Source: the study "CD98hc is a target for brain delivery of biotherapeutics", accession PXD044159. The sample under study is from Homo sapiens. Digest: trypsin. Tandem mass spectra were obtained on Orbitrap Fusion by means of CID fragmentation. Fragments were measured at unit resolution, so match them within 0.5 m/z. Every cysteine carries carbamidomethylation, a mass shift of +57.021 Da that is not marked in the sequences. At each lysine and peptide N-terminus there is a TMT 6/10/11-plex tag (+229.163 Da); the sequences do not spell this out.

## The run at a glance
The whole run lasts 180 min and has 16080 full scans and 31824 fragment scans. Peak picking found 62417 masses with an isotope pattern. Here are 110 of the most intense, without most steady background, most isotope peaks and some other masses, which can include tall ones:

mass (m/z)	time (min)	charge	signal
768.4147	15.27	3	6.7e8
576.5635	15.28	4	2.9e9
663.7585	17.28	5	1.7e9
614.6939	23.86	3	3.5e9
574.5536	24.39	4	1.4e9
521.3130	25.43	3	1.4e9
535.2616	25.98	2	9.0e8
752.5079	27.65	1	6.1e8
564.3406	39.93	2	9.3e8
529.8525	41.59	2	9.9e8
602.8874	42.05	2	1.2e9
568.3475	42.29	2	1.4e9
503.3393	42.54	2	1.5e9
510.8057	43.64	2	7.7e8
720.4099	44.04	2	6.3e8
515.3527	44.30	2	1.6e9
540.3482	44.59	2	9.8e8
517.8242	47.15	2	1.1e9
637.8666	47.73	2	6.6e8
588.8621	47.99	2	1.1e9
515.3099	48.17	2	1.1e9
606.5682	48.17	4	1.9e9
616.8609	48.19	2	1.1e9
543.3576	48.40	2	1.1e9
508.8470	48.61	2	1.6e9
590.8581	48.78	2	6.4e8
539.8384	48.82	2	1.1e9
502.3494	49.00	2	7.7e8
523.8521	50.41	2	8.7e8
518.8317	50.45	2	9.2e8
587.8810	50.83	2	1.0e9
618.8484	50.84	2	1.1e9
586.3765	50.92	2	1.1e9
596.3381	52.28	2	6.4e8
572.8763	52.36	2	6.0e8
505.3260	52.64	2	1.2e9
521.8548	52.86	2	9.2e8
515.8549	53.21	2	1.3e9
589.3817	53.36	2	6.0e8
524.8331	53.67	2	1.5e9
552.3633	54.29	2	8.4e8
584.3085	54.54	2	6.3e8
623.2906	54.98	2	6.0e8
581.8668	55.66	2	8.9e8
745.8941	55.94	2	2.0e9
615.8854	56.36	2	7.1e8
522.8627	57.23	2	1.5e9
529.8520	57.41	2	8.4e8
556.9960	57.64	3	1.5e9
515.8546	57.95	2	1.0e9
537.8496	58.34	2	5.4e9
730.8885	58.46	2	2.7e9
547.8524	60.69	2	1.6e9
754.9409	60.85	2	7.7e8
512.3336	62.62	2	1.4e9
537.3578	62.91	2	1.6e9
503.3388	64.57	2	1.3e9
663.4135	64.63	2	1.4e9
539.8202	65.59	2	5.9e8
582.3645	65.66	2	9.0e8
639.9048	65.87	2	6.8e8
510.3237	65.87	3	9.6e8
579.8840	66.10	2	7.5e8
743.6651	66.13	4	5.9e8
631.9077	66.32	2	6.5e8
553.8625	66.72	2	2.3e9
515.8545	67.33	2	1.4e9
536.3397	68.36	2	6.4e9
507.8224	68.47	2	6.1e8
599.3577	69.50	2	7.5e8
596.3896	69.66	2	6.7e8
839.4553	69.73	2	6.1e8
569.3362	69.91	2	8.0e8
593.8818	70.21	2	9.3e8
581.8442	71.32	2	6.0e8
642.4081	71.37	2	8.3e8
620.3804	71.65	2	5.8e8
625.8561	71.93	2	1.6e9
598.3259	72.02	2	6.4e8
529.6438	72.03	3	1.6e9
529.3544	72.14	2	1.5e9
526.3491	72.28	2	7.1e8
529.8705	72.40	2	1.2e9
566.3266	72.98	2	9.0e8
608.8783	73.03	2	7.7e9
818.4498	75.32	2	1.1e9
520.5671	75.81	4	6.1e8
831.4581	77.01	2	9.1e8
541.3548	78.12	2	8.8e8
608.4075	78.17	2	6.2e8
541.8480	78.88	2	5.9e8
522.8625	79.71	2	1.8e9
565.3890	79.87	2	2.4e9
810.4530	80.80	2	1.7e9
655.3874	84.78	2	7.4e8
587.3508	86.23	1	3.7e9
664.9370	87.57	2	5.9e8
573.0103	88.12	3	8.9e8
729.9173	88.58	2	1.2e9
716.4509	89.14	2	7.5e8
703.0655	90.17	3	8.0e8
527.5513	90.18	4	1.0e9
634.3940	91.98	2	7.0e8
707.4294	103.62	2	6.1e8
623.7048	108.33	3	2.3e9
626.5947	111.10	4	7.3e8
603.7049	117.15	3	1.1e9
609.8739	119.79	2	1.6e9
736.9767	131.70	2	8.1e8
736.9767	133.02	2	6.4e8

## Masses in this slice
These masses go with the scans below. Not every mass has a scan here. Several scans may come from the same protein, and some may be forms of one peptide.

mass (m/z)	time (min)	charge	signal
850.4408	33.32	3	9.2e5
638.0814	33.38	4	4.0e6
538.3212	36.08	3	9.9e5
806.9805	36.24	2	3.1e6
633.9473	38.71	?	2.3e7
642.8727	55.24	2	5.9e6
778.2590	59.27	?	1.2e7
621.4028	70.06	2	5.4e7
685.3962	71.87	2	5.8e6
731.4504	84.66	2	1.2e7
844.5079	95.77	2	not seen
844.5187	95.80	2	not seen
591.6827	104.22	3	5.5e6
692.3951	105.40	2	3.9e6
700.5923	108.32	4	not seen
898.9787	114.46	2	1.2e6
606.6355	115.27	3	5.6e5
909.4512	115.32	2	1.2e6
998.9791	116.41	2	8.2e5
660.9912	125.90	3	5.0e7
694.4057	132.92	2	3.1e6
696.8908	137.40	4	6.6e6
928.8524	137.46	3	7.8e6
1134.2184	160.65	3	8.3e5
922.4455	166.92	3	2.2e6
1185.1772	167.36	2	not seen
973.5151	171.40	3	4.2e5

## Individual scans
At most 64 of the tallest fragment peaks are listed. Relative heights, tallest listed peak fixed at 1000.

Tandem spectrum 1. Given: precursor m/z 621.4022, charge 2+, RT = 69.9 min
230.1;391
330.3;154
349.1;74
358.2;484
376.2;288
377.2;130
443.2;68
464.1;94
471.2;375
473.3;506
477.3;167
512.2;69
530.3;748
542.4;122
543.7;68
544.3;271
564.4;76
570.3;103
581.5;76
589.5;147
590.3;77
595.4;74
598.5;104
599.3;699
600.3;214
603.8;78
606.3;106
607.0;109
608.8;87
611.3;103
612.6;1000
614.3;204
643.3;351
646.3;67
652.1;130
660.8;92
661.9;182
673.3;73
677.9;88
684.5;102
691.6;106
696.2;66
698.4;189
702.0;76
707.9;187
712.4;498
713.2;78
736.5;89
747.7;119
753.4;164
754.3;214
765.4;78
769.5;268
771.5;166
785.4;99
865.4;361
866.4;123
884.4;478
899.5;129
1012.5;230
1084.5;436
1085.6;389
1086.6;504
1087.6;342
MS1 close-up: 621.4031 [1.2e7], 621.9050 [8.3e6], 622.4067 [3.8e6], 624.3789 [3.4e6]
Ions assigned: a1 330.3 | b1 358.2 | y1 376.2 | a2 443.2 | b2 471.2 | y2 473.3 | y3-H2O 512.2 | y3 530.3 | b3-H2O 581.5 | b3 599.3 | b3 isotope 600.3 | prec-H2O 2+ 612.6 | y4 643.3 | b4 712.4 | y5-H2O 753.4 | b5 769.5 | y5 771.5 | y6 884.4
Plausible peptides:
1) QLQLGPK 99%
From: Synemin (SYNM, O15061)

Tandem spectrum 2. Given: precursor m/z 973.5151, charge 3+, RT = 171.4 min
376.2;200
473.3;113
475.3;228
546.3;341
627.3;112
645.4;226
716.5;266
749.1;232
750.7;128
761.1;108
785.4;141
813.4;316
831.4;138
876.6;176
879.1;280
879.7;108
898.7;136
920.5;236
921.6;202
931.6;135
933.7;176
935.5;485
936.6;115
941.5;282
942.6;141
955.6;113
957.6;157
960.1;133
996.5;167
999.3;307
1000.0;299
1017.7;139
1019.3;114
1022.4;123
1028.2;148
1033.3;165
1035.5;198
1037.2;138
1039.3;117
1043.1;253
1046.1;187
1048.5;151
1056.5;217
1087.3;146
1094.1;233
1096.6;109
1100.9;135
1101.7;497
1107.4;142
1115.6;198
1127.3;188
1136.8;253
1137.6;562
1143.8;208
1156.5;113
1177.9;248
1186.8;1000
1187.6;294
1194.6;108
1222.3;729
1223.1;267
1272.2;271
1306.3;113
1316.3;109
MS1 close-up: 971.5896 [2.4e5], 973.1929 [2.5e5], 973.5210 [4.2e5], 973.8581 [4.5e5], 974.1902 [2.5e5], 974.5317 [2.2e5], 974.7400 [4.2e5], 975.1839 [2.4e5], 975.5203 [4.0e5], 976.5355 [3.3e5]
Ions assigned: y1 376.2 | y2 475.3 | y3 546.3 | y4 645.4 | y5 716.5 | b12 2+ 749.1 | b13 2+ 813.4 | b14 2+ 879.1 | y7 920.5 | b15 2+ 935.5 | b16 2+ 1000.0 | b18 2+ 1101.7 | b19 2+ 1137.6 | b20 2+ 1186.8 | b21 2+ 1222.3 | b22 2+ 1272.2
Plausible peptides:
1) VVGIHMQGLGCDEMLQ(deam)GFAVAVK 45%
2) VVGIHMQ(deam)GLGCDEMLQGFAVAVK 30%
3) VVGIHMQGLGCDEMLQGFAVAVK selected as M+1 15%
From: Glutathione reductase, mitochondrial (GSR, P00390)

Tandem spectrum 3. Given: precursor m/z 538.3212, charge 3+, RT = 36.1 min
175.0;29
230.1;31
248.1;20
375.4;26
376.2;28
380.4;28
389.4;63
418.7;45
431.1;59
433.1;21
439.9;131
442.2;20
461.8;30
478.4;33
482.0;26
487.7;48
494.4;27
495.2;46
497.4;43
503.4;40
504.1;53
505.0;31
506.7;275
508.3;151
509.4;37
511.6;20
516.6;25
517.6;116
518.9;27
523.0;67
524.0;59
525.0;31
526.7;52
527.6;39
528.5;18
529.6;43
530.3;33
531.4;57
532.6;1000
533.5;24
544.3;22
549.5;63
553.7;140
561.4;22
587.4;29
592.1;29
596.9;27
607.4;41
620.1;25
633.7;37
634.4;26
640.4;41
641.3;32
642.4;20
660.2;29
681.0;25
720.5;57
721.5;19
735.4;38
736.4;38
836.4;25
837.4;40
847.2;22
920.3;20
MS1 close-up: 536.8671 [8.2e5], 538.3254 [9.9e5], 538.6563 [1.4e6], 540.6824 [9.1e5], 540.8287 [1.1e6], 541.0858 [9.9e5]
Ions assigned: y1 175.0 | b6 2+ 439.9 | b2 442.2 | y4 508.3 | y4 isotope 509.4 | prec-H2O 3+ 532.6 | b8 2+ 553.7 | y5 607.4 | b4 640.4 | y6 735.4 | y7 836.4
Plausible peptides:
1) LVPTHTQVPVHR 98%
From: Sorting nexin-18 (SNX18, Q96RF0)

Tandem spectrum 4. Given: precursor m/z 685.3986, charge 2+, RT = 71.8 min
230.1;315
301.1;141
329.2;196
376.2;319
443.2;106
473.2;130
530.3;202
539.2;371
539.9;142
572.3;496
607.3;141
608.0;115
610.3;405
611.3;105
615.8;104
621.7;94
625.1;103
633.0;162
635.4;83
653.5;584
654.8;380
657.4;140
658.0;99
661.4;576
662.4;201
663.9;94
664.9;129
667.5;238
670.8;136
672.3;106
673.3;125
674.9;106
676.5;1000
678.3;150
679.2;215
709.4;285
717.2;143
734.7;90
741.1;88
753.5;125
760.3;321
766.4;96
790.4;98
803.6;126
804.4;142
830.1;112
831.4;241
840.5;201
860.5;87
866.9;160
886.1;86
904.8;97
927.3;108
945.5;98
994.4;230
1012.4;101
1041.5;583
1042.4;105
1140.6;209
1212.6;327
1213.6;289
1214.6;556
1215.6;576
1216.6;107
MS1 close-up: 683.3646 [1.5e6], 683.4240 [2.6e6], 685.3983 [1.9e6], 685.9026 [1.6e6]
Ions assigned: a1 301.1 | b1 329.2 | y1 376.2 | b2 443.2 | b3 530.3 | y2 539.2 | y3 610.3 | y3 isotope 611.3 | b4 661.4 | b4 isotope 662.4 | prec-H2O 2+ 676.5 | y4 709.4 | b5 760.3 | b6 831.4 | y5 840.5 | y6 927.3 | b7 994.4 | y7 1041.5 | y7 isotope 1042.4
Plausible peptides:
1) VNSMVAYK 99%
From: Mitotic spindle assembly checkpoint protein MAD2A (MAD2L1, Q13257)

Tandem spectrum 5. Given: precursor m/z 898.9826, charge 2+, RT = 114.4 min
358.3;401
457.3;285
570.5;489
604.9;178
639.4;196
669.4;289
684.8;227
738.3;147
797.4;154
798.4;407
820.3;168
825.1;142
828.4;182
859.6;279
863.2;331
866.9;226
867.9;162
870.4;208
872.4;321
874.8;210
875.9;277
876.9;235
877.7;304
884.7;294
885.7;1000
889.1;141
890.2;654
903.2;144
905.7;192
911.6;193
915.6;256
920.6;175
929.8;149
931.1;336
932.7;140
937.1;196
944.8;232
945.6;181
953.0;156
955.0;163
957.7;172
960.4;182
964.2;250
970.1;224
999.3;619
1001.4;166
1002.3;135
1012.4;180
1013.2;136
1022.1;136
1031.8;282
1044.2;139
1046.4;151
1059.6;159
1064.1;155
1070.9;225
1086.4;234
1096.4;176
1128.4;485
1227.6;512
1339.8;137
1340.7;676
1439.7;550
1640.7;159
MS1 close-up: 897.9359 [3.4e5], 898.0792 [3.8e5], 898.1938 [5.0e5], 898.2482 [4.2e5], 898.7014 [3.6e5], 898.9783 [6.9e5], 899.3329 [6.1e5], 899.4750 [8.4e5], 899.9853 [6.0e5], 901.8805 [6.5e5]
Ions assigned: b1 358.3 | b2 457.3 | b3 570.5 | b4 669.4 | y6 738.3 | b5 798.4 | y7 885.7 | prec-H2O 2+ 890.2 | y8 999.3 | b7 1059.6 | y9 1128.4 | y10 1227.6 | y11 1340.7 | y12 1439.7
Plausible peptides:
1) QVLVENFSNFTNR 99%
From: Thromboxane-A synthase (TBXAS1, P24557)

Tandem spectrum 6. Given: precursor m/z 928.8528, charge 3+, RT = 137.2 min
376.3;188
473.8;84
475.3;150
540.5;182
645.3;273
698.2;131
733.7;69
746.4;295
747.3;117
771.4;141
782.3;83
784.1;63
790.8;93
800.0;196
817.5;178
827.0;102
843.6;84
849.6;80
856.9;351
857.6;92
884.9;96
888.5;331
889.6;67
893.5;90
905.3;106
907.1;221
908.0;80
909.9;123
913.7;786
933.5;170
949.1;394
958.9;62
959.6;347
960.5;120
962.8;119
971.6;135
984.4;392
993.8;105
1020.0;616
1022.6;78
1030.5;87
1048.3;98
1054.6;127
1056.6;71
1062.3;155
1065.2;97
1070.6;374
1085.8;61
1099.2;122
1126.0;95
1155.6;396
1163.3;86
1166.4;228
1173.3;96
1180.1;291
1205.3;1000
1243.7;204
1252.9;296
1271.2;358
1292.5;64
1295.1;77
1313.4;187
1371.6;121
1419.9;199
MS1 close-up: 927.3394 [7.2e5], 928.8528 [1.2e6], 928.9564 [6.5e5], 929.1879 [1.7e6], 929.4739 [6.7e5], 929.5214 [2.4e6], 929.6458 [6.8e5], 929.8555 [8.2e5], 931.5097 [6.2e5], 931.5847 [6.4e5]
Ions assigned: y1 376.3 | y2 475.3 | b4 645.3 | y5 746.4 | y5 isotope 747.3 | b14 2+ 771.4 | b5 782.3 | b15-H2O 2+ 790.8 | b15 2+ 800.0 | y6 817.5 | b16 2+ 856.9 | y7 888.5 | y7 isotope 889.6 | b17 2+ 913.7 | b18 2+ 949.1 | y8 959.6 | y8 isotope 960.5 | b19 2+ 984.4 | b20 2+ 1020.0 | b21 2+ or y21 2+ 1070.6 | b22 2+ 1099.2 | b23 2+ 1155.6 | b24 2+ 1205.3 | y11 1243.7 | y13 1371.6
Plausible peptides:
1) EQASHLGGAVFSGAGNIAAATGLVK 99%
From: Beta-synuclein (SNCB, Q16143)

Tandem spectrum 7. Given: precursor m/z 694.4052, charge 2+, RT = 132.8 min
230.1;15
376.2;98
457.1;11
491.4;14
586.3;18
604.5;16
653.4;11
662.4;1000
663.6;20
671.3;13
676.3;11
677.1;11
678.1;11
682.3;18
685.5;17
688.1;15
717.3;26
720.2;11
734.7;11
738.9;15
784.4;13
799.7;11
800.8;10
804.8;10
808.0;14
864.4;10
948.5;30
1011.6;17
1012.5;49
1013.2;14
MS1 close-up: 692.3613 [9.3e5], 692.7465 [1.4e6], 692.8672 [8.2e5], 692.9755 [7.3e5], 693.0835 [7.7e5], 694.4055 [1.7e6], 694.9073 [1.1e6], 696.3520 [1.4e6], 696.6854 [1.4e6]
Ions assigned: y1 376.2 | y4 717.3 | b6 1012.5
Plausible peptides:
1) M(ox)FFLIDK 90%
From: Interferon-induced GTP-binding protein Mx1 (MX1, P20591)

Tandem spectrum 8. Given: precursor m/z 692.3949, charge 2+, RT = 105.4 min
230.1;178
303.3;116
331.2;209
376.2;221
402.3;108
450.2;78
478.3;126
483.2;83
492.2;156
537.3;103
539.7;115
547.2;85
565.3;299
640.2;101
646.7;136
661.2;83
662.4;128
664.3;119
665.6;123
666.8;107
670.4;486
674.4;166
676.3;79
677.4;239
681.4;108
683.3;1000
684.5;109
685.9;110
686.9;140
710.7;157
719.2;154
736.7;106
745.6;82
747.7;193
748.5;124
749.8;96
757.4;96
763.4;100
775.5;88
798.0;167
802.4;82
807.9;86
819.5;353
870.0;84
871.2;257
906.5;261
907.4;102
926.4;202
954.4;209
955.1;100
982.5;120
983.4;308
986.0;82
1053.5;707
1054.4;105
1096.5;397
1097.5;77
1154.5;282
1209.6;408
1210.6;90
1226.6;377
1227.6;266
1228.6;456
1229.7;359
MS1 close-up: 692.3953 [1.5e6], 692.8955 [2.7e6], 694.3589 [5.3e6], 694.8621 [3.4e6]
Ions assigned: a1 303.3 | b1 331.2 | a2 450.2 | b2 478.3 | a3 537.3 | b3-H2O 547.2 | b3 565.3 | b4 662.4 | prec-H2O 2+ 683.3 | b5 763.4 | y7-NH3 802.4 | y7 819.5 | y8 906.5 | y8 isotope 907.4 | b6 926.4 | b7 983.4 | y9 1053.5 | y9 isotope 1054.4 | b8 1096.5 | b8 isotope 1097.5 | b9 1209.6 | b9 isotope 1210.6
Plausible peptides:
1) TFSPTYGLLR 99%
From: Synemin (SYNM, O15061)

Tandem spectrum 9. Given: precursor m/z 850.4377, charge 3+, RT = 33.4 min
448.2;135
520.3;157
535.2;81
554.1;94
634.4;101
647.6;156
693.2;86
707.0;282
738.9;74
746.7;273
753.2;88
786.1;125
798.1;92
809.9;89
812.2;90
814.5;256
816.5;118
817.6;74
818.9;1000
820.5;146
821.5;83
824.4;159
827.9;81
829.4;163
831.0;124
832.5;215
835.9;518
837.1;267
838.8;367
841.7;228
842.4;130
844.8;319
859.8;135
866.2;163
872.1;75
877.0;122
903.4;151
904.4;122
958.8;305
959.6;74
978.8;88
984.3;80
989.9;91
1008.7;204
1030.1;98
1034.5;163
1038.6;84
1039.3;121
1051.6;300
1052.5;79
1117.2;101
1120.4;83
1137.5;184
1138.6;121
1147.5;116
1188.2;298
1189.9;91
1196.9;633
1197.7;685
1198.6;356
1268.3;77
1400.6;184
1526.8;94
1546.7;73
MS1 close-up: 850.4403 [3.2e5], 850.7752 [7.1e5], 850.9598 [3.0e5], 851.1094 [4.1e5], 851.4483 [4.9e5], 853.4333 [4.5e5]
Ions assigned: b2 448.2 | y3 520.3 | b3 535.2 | b4 634.4 | y10 2+ 647.6 | b10 2+ 707.0 | y12 2+ or b11-H2O 2+ 746.7 | b12 2+ 824.4 | prec-H2O 3+ 844.8 | y14 2+ 877.0 | y7 903.4 | y15 2+ 958.8 | y17 2+ 1051.6 | y18 2+ 1117.2 | y9 or b8-H2O 1137.5
Plausible peptides:
1) SMSVYCTPTRPHPTGQGSK 99%
From: Sarcoplasmic/endoplasmic reticulum calcium ATPase 3 (ATP2A3, Q93084)

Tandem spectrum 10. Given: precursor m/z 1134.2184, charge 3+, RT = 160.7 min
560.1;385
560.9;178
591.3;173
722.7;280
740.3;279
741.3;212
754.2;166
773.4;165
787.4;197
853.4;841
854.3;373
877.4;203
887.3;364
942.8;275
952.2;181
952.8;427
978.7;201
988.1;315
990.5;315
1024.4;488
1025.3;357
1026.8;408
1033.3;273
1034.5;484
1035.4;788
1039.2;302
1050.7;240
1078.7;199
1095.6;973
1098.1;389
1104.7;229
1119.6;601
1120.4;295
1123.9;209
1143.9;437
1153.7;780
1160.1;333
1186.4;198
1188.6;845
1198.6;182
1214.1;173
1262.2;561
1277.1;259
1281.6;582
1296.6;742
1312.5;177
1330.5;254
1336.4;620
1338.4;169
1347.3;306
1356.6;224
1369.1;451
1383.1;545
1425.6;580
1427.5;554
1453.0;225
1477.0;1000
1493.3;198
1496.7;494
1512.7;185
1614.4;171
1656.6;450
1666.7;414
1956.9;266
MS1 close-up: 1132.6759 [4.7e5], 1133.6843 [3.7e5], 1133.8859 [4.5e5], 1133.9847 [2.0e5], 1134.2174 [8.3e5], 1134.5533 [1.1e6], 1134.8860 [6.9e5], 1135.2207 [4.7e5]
Ions assigned: b7 2+ 560.1 | b10 2+ 722.7 | b4 740.3 | y8-NH3 773.4 | b11 2+ 787.4 | b5 853.4 | b5 isotope 854.3 | y9 877.4 | b14 2+ 952.8 | y19 2+ 978.7 | b15 2+ 988.1 | b6 990.5 | y10 1024.4 | y10 isotope 1025.3 | y11 1095.6 | b7 1119.6 | b7 isotope 1120.4 | b19 2+ 1188.6 | b8-H2O 1198.6 | b20 2+ 1262.2 | y12 1281.6 | y25 2+ 1330.5 | b22-H2O 2+ 1347.3 | b22 2+ 1356.6 | y14 1425.6 | b24 2+ 1427.5 | b25 2+ 1477.0 | y15 1496.7 | b26 2+ 1512.7 | y16 1656.6 | b15-H2O 1956.9
Plausible peptides:
1) WPNLIHEPLDQGNCAGSWAFSTAAVASDR selected as M+1 55%
2) WPNLIHEPLDQ(deam)GNCAGSWAFSTAAVASDR 20%
3) WPNLIHEPLDQGN(deam)CAGSWAFSTAAVASDR 10%
From: Tubulointerstitial nephritis antigen-like (TINAGL1, Q9GZM7)

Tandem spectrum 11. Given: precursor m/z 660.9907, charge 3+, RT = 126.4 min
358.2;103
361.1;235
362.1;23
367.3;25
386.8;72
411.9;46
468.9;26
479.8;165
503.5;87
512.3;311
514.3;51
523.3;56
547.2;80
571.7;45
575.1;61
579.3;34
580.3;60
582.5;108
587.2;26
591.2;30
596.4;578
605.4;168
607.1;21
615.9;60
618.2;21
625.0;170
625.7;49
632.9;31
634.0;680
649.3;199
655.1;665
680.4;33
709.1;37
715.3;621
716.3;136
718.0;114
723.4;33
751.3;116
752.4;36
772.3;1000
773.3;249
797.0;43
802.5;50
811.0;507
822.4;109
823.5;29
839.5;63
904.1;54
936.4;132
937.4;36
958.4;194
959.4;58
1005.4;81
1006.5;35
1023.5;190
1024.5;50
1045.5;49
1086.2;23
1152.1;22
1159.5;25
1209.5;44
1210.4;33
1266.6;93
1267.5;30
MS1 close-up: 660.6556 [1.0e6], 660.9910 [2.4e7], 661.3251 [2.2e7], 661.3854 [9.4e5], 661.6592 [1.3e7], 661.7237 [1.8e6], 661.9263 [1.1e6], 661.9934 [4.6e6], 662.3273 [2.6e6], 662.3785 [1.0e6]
Ions assigned: y6 2+ 358.2 | y3 361.1 | y3 isotope 362.1 | y7 2+ 386.8 | y8 2+ 479.8 | b7-H2O 2+ 503.5 | b7 2+ 512.3 | y9 2+ 523.3 | y4 547.2 | b2 579.3 | y10 2+ 580.3 | b8-H2O 2+ 596.4 | b8 2+ 605.4 | y11 2+ 615.9 | y5 618.2 | b9-H2O 2+ 625.0 | b9 2+ 634.0 | prec-H2O 3+ 655.1 | b3 680.4 | y6 715.3 | y6 isotope 716.3 | b11 2+ 718.0 | a4 723.4 | b4 751.3 | b4 isotope 752.4 | y7 772.3 | y7 isotope 773.3 | b12 2+ 811.0 | b5 822.4 | b5 isotope 823.5 | b13 2+ 839.5 | b14 2+ 904.1 | b6 936.4 | b6 isotope 937.4 | y8 958.4 | y8 isotope 959.4 | b7-H2O 1005.4 | b7 1023.5 | b7 isotope 1024.5 | y9 1045.5 | y10 1159.5 | b8 1209.5 | b8 isotope 1210.4 | b9 1266.6 | b9 isotope 1267.5
Plausible peptides:
1) YWTAANSWGPAWGER 99%
From: Tubulointerstitial nephritis antigen-like (TINAGL1, Q9GZM7)

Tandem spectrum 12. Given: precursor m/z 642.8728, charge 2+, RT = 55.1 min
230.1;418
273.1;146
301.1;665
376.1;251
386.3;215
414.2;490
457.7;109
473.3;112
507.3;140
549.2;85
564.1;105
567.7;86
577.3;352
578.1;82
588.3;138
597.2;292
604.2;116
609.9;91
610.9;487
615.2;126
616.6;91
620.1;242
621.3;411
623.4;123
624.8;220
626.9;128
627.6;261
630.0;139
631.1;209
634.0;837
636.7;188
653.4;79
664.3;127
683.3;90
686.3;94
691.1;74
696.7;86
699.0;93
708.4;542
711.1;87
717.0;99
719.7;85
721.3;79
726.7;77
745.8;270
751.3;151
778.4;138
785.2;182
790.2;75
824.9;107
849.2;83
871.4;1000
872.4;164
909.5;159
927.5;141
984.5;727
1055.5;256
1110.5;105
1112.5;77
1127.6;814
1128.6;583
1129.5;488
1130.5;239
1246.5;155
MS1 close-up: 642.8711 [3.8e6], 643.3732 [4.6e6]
Ions assigned: a1 273.1 | b1 301.1 | y1 376.1 | a2 386.3 | b2 414.2 | y2 507.3 | a3 549.2 | b3 577.3 | b3 isotope 578.1 | y3 621.3 | prec-H2O 2+ 634.0 | b4 664.3 | y4 708.4 | b5 778.4 | y5 871.4 | y5 isotope 872.4 | b6 909.5 | y6 984.5
Plausible peptides:
1) AIYSNMK 99%
From: Sarcoplasmic/endoplasmic reticulum calcium ATPase 3 (ATP2A3, Q93084)

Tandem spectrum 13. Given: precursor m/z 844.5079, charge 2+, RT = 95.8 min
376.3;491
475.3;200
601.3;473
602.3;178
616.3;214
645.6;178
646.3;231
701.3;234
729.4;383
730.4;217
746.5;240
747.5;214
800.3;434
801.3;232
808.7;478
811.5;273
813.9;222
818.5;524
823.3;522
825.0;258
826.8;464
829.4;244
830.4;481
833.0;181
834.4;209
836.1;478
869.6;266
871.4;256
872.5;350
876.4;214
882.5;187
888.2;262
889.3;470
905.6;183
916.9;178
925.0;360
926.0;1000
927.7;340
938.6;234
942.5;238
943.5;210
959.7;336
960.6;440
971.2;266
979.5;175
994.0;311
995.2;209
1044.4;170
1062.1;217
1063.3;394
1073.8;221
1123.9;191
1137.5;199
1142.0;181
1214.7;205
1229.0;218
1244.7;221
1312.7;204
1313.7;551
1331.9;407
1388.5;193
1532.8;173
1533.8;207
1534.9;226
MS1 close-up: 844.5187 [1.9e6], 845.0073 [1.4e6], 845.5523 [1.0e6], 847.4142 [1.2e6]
Compared with scan 6, this peptide measures about 1096.54 Da lighter. The peaks in common include scan 6's y1, y2, y5 and y8.
Ions assigned: y1 376.3 | y2 475.3 | b5 616.3 | y4 645.6 | a6 701.3 | b6 729.4 | b6 isotope 730.4 | y5 746.5 | b7 800.3 | b7 isotope 801.3 | b8 871.4 | b9 942.5 | y8 959.7 | b13 1312.7
Plausible peptides:
1) SGAGNIAAATGLVK 99%
From: Beta-synuclein (SNCB, Q16143)

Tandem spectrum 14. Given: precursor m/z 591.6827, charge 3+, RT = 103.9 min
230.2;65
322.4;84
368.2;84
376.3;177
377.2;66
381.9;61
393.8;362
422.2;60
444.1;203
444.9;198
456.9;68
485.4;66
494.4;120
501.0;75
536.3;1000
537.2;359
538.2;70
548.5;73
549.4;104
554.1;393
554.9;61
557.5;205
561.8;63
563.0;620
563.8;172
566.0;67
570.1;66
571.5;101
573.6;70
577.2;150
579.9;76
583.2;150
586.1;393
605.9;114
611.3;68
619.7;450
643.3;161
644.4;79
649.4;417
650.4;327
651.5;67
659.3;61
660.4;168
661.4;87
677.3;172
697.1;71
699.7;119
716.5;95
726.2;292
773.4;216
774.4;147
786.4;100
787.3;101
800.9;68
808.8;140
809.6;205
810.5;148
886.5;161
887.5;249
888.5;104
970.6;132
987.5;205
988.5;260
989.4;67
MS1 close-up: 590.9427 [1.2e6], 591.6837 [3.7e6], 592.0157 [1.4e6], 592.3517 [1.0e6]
Ions assigned: y1 376.3 | y4 2+ 393.8 | b7-H2O 2+ 485.4 | b7 2+ 494.4 | y6 2+ 501.0 | y2 536.3 | y2 isotope 537.2 | y7 2+ 557.5 | b8 2+ 563.0 | b9 2+ 619.7 | y3 649.4 | b4 660.4 | b4 isotope 661.4 | b5 773.4 | y4 786.4 | b6 886.5 | y5 887.5 | y5 isotope 888.5 | b7 987.5
Plausible peptides:
1) LTSELITHICK 99%
From: Interferon-induced GTP-binding protein Mx1 (MX1, P20591)

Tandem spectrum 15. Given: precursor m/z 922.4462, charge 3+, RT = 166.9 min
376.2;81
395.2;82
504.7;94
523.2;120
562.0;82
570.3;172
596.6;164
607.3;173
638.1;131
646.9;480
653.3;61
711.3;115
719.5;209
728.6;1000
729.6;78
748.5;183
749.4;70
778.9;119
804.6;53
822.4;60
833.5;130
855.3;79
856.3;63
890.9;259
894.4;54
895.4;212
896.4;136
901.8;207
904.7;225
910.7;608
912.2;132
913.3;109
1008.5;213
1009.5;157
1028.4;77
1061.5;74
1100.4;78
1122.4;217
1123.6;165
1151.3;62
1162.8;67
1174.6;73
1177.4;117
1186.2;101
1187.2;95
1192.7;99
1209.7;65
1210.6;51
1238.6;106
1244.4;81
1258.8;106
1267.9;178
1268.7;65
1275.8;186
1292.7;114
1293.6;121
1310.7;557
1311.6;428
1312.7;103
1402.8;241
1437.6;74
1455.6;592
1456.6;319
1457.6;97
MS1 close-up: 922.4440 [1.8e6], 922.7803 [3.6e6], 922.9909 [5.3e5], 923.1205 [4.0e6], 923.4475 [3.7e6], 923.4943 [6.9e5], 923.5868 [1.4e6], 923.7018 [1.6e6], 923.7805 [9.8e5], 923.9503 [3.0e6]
Ions assigned: b6 2+ 504.7 | y5 523.2 | b7 2+ 562.0 | a3 607.3 | y7 711.3 | y17-H2O 2+ 719.5 | y17 2+ 728.6 | b4 748.5 | b4 isotope 749.4 | y18 2+ 778.9 | y19 2+ 822.4 | b14 2+ 833.5 | y9 855.3 | y10-H2O 894.4 | b5 895.4 | b5 isotope 896.4 | y10 912.2 | b6 1008.5 | b19 2+ 1028.4 | y12 1100.4 | b8-NH3 1192.7 | b8 1209.7 | b8 isotope 1210.6 | y14 1244.4 | b9-H2O 1292.7 | b9-NH3 1293.6 | b9 1310.7 | b9 isotope 1311.6 | y17-H2O 1437.6 | y17 1455.6 | y17 isotope 1456.6
Plausible peptides:
1) YIELFLNSTPGGGSGMGGSGMGGYGR(me) 60%
From: Heterogeneous nuclear ribonucleoprotein H3 (HNRNPH3, P31942), if the peptide is right

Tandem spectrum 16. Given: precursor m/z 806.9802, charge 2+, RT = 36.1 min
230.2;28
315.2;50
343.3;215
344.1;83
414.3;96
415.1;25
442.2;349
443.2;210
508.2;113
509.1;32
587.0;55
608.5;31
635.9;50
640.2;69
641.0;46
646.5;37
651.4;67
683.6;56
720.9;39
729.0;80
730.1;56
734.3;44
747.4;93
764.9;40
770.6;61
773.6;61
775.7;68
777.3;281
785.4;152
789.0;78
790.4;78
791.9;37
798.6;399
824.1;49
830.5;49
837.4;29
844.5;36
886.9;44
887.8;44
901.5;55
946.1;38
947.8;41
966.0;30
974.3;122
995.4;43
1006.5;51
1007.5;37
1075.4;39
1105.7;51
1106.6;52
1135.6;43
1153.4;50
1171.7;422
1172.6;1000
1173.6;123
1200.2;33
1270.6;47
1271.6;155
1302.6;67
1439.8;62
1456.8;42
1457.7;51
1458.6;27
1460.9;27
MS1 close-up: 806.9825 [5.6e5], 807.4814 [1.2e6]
Same neutral mass as scan 3, in a different charge state and at about the same time. Shared peaks include scan 3's b2, b4 and y4.
Ions assigned: a1 315.2 | b1 343.3 | a2 414.3 | b2 442.2 | y4 508.2 | y4 isotope 509.1 | y11 2+ 635.9 | b4 640.2 | b5 777.3 | b7 1006.5 | b7 isotope 1007.5 | b8 1105.7 | y10-H2O 1153.4 | y10 1171.7 | y11 1270.6
Plausible peptides:
1) LVPTHTQVPVHR 99%
From: Sorting nexin-18 (SNX18, Q96RF0)

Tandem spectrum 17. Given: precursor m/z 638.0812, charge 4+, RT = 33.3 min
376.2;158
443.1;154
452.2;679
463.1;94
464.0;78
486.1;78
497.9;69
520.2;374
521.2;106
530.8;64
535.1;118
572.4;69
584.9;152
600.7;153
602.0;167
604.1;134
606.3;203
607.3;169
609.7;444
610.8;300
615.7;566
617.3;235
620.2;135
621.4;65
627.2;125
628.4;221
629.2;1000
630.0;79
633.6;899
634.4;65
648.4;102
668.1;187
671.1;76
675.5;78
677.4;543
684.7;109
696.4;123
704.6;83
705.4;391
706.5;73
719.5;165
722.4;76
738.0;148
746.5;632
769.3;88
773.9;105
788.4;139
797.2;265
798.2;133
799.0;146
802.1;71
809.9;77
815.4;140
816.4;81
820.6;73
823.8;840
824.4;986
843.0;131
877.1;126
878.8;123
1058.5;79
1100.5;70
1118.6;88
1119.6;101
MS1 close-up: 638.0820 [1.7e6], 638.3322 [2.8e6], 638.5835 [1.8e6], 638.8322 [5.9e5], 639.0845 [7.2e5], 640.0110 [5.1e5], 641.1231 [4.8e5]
The same neutral mass as scan 9, at another charge and at about the same time. Recurring here: scan 9's b3, b12 2+, y3 and y14 2+.
Ions assigned: y1 376.2 | y7 2+ 452.2 | y2 463.1 | y3 520.2 | y3 isotope 521.2 | b3 535.1 | a4 606.3 | b14 3+ 615.7 | b9 2+ 629.2 | prec-H2O 4+ 633.6 | y4 648.4 | b16 3+ 677.4 | y5 705.4 | y5 isotope 706.5 | y12 2+ 746.5 | y13 2+ or b5 797.2 | b12 2+ 824.4 | y14 2+ 877.1 | b7 1058.5
Plausible peptides:
1) SMSVYCTPTRPHPTGQGSK 99%
From: Sarcoplasmic/endoplasmic reticulum calcium ATPase 3 (ATP2A3, Q93084)

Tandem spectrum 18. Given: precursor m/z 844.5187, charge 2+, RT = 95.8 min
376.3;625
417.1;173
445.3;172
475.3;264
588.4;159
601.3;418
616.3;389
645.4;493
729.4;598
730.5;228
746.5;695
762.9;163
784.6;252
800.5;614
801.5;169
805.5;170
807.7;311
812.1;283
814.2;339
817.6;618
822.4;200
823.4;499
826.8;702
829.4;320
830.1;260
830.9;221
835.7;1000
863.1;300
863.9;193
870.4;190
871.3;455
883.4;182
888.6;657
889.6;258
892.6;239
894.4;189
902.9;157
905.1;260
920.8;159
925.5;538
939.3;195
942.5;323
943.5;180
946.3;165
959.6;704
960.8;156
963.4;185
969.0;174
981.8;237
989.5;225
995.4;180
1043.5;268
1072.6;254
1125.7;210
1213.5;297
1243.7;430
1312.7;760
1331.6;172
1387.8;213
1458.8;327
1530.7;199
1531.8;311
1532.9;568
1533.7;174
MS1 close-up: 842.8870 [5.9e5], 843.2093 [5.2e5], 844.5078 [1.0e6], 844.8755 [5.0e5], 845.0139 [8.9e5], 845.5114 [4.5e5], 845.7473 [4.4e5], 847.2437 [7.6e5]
The same precursor as scan 13 and at about the same time. Shared peaks include that scan's b8, b9, b13, y1, y2, y4, y5 and y8.
Ions assigned: y1 376.3 | a3 417.1 | b3 445.3 | y2 475.3 | y3 or a5 588.4 | b5 616.3 | y4 645.4 | b6 729.4 | b6 isotope 730.5 | y5 746.5 | b7 800.5 | b7 isotope 801.5 | y6 817.6 | prec-H2O 2+ 835.7 | b8 871.3 | y7 888.6 | y7 isotope 889.6 | b9-NH3 925.5 | b9 942.5 | b9 isotope 943.5 | y8 959.6 | y8 isotope 960.8 | b10 1043.5 | y9 1072.6 | b12 1213.5 | y11 1243.7 | b13 1312.7
Plausible peptides:
1) SGAGNIAAATGLVK 90%
From: Beta-synuclein (SNCB, Q16143)

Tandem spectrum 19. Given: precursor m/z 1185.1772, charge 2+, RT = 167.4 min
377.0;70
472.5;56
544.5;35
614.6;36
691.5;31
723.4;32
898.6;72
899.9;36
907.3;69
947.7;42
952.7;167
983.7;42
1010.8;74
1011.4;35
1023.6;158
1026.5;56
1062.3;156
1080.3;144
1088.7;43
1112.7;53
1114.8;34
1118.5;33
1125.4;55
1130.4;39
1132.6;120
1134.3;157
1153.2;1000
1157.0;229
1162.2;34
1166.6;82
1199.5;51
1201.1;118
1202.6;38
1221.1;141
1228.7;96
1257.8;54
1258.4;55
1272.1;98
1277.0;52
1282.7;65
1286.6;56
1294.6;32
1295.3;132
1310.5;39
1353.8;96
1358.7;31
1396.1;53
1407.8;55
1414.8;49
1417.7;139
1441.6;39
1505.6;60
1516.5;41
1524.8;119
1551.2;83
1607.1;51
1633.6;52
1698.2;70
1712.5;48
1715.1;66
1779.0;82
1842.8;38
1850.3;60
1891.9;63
Ions assigned: b6 898.6 | y9 952.7 | a7 983.7 | y10 1023.6 | b8 1112.7 | y12 1257.8 | y13 1358.7 | b11 1417.7 | y16 1715.1 | y17 1842.8
Plausible peptides:
1) LALQQDLTSM(ox)APGLVIQAVR 90%
From: Erlin-2 (ERLIN2, O94905)

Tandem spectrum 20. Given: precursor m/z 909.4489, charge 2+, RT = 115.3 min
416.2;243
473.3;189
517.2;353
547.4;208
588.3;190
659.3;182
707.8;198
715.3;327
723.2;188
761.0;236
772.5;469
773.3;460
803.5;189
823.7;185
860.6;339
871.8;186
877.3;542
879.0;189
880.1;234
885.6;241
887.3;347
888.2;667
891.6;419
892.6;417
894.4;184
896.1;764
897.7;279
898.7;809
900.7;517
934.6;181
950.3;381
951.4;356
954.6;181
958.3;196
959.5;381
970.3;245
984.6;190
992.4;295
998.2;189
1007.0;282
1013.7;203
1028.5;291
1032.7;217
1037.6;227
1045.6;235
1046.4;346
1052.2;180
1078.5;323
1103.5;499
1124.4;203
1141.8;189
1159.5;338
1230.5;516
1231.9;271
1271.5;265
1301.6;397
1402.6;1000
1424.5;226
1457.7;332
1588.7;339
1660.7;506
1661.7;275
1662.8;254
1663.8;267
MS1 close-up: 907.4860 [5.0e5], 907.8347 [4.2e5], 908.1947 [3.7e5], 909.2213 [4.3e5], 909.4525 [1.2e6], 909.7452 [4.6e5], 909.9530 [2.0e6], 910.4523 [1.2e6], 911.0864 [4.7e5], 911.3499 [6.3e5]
Relative to scan 11, this peptide measures about 163.07 Da lighter. The peaks in common include scan 11's y4, y6, y7, y8, y9 and y10. Moved by the same mass: scan 11's b2 to 416.2 (b1 here), b3 to 517.2 (b2 here), b4 to 588.3 (b3 here), b5 to 659.3 (b4 here), b7 to 860.6 (b6 here).
Ions assigned: b1 416.2 | b2 517.2 | y4 547.4 | b3 588.3 | b4 659.3 | y6 715.3 | y7 772.5 | b6 860.6 | prec-H2O 2+ 900.7 | y8 958.3 | b7-H2O 1028.5 | y9 1045.6 | b7 1046.4 | b8 1103.5 | y10 1159.5 | y11 1230.5 | b10 1271.5 | y12 1301.6 | y13 1402.6 | b11 1457.7
Plausible peptides:
1) WTAANSWGPAWGER 99%
From: Tubulointerstitial nephritis antigen-like (TINAGL1, Q9GZM7)

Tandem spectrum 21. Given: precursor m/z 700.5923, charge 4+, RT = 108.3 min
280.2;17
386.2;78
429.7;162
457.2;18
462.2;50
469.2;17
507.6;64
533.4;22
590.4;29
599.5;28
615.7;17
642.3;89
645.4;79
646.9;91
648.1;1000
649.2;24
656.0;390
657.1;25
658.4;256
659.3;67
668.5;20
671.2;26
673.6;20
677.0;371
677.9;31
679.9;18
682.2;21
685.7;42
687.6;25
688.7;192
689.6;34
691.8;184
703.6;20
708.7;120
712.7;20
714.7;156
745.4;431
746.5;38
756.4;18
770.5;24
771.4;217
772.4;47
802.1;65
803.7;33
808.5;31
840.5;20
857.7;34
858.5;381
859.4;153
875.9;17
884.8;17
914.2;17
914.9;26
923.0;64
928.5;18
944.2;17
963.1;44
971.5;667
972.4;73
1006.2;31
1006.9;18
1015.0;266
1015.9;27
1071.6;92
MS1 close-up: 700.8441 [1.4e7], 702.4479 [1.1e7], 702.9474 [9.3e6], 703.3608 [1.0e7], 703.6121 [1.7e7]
Ions assigned: b6 2+ 429.7 | b2 462.2 | y10 2+ 645.4 | y5 or y16 3+ 648.1 | b10 2+ 656.0 | b4 658.4 | b4 isotope 659.3 | y17 3+ 677.0 | y11 2+ 688.7 | y18-H2O 3+ 708.7 | y18 3+ 714.7 | y12 2+ 745.4 | b5 771.4 | b5 isotope 772.4 | y13 2+ 802.1 | b6 858.5 | b6 isotope 859.4 | y15 2+ 923.0 | y16 2+ 971.5 | y17 2+ 1015.0 | y18 2+ 1071.6
Plausible peptides:
1) MTPVLSPQNLLSCDTHQQQGCR 99%
From: Tubulointerstitial nephritis antigen-like (TINAGL1, Q9GZM7)

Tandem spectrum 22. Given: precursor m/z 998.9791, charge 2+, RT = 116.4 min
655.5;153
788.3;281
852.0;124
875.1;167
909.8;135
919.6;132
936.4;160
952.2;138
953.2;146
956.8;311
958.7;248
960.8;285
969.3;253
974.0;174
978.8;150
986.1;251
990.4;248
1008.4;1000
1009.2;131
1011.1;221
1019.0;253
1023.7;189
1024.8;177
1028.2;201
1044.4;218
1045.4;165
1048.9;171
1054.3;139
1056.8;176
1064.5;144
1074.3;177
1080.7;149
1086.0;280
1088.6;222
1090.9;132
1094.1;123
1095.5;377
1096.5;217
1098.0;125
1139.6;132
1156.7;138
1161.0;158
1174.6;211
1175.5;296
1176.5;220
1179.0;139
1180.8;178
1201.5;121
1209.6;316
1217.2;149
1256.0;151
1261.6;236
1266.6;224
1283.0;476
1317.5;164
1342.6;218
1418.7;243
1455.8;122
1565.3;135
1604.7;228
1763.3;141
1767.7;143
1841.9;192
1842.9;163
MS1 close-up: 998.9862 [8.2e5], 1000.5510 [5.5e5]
Ions assigned: y7 788.3 | b6 936.4 | y9-NH3 1044.4 | y9-NH3 isotope 1045.4 | y10 1175.5 | y10 isotope 1176.5 | b8 1209.6 | b9 1266.6 | y12 1317.5 | y13 1418.7 | y14 1604.7
Plausible peptides:
1) YWTAANSWGP(ox)AWGER 50%
2) YWTAANSWGPAW(ox)GER 25%
Too few site-determining ions to place the modification firmly.
From: Tubulointerstitial nephritis antigen-like (TINAGL1, Q9GZM7), if the peptide is right

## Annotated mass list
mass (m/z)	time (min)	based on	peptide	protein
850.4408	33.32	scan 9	SMSVYCTPTRPHPTGQGSK	ATP2A3
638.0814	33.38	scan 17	SMSVYCTPTRPHPTGQGSK	ATP2A3
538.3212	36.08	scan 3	LVPTHTQVPVHR	SNX18
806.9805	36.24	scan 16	LVPTHTQVPVHR	SNX18
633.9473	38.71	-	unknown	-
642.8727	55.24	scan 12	AIYSNMK	ATP2A3
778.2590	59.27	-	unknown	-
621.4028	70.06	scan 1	QLQLGPK	SYNM
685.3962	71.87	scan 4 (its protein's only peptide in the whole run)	VNSMVAYK	MAD2L1 (rests on one peptide)
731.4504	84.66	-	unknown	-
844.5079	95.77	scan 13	SGAGNIAAATGLVK	SNCB
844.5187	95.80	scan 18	SGAGNIAAATGLVK	SNCB
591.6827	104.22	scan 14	LTSELITHICK	MX1
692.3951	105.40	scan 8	TFSPTYGLLR	SYNM
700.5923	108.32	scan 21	MTPVLSPQNLLSCDTHQQQGCR	TINAGL1
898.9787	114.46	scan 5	QVLVENFSNFTNR	TBXAS1
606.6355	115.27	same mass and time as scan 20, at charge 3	WTAANSWGPAWGER	TINAGL1
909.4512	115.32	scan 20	WTAANSWGPAWGER	TINAGL1
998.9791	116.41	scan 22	YWTAANSWGP(ox)AWGER (only a guess)	TINAGL1, if the peptide is right
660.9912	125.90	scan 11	YWTAANSWGPAWGER	TINAGL1
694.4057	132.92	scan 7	M(ox)FFLIDK	MX1
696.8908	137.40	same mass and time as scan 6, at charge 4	EQASHLGGAVFSGAGNIAAATGLVK	SNCB
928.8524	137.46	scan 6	EQASHLGGAVFSGAGNIAAATGLVK	SNCB
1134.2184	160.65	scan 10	WPNLIHEPLDQGNCAGSWAFSTAAVASDR selected as M+1 (modification uncertain)	TINAGL1
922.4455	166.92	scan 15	YIELFLNSTPGGGSGMGGSGMGGYGR(me) (uncertain)	HNRNPH3, if the peptide is right
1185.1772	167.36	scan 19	LALQQDLTSM(ox)APGLVIQAVR	ERLIN2
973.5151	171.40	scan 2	VVGIHMQGLGCDEMLQ(deam)GFAVAVK (modification uncertain)	GSR

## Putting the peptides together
- Scans 1 and 8: 2 peptides of Synemin (SYNM, O15061). These scans cover residues 427-436 and 1264-1270 of its 1565 residues.
- Scans 6, 13 and 18: 2 peptides of Beta-synuclein (SNCB, Q16143). These scans cover residues 61-85 of its 134 residues.
- Scans 7 and 14: 2 peptides of Interferon-induced GTP-binding protein Mx1 (MX1, P20591). These scans cover residues 327-337 and 372-378 of its 662 residues.
- Scans 9, 12 and 17: 2 peptides of Sarcoplasmic/endoplasmic reticulum calcium ATPase 3 (ATP2A3, Q93084). These scans cover residues 493-511 and 752-758 of its 999 residues.
- Scans 10, 11, 20 and 21: 4 peptides of Tubulointerstitial nephritis antigen-like (TINAGL1, Q9GZM7). These scans cover residues 213-241, 250-271 and 420-434 of its 467 residues. Scan 22 may belong here too.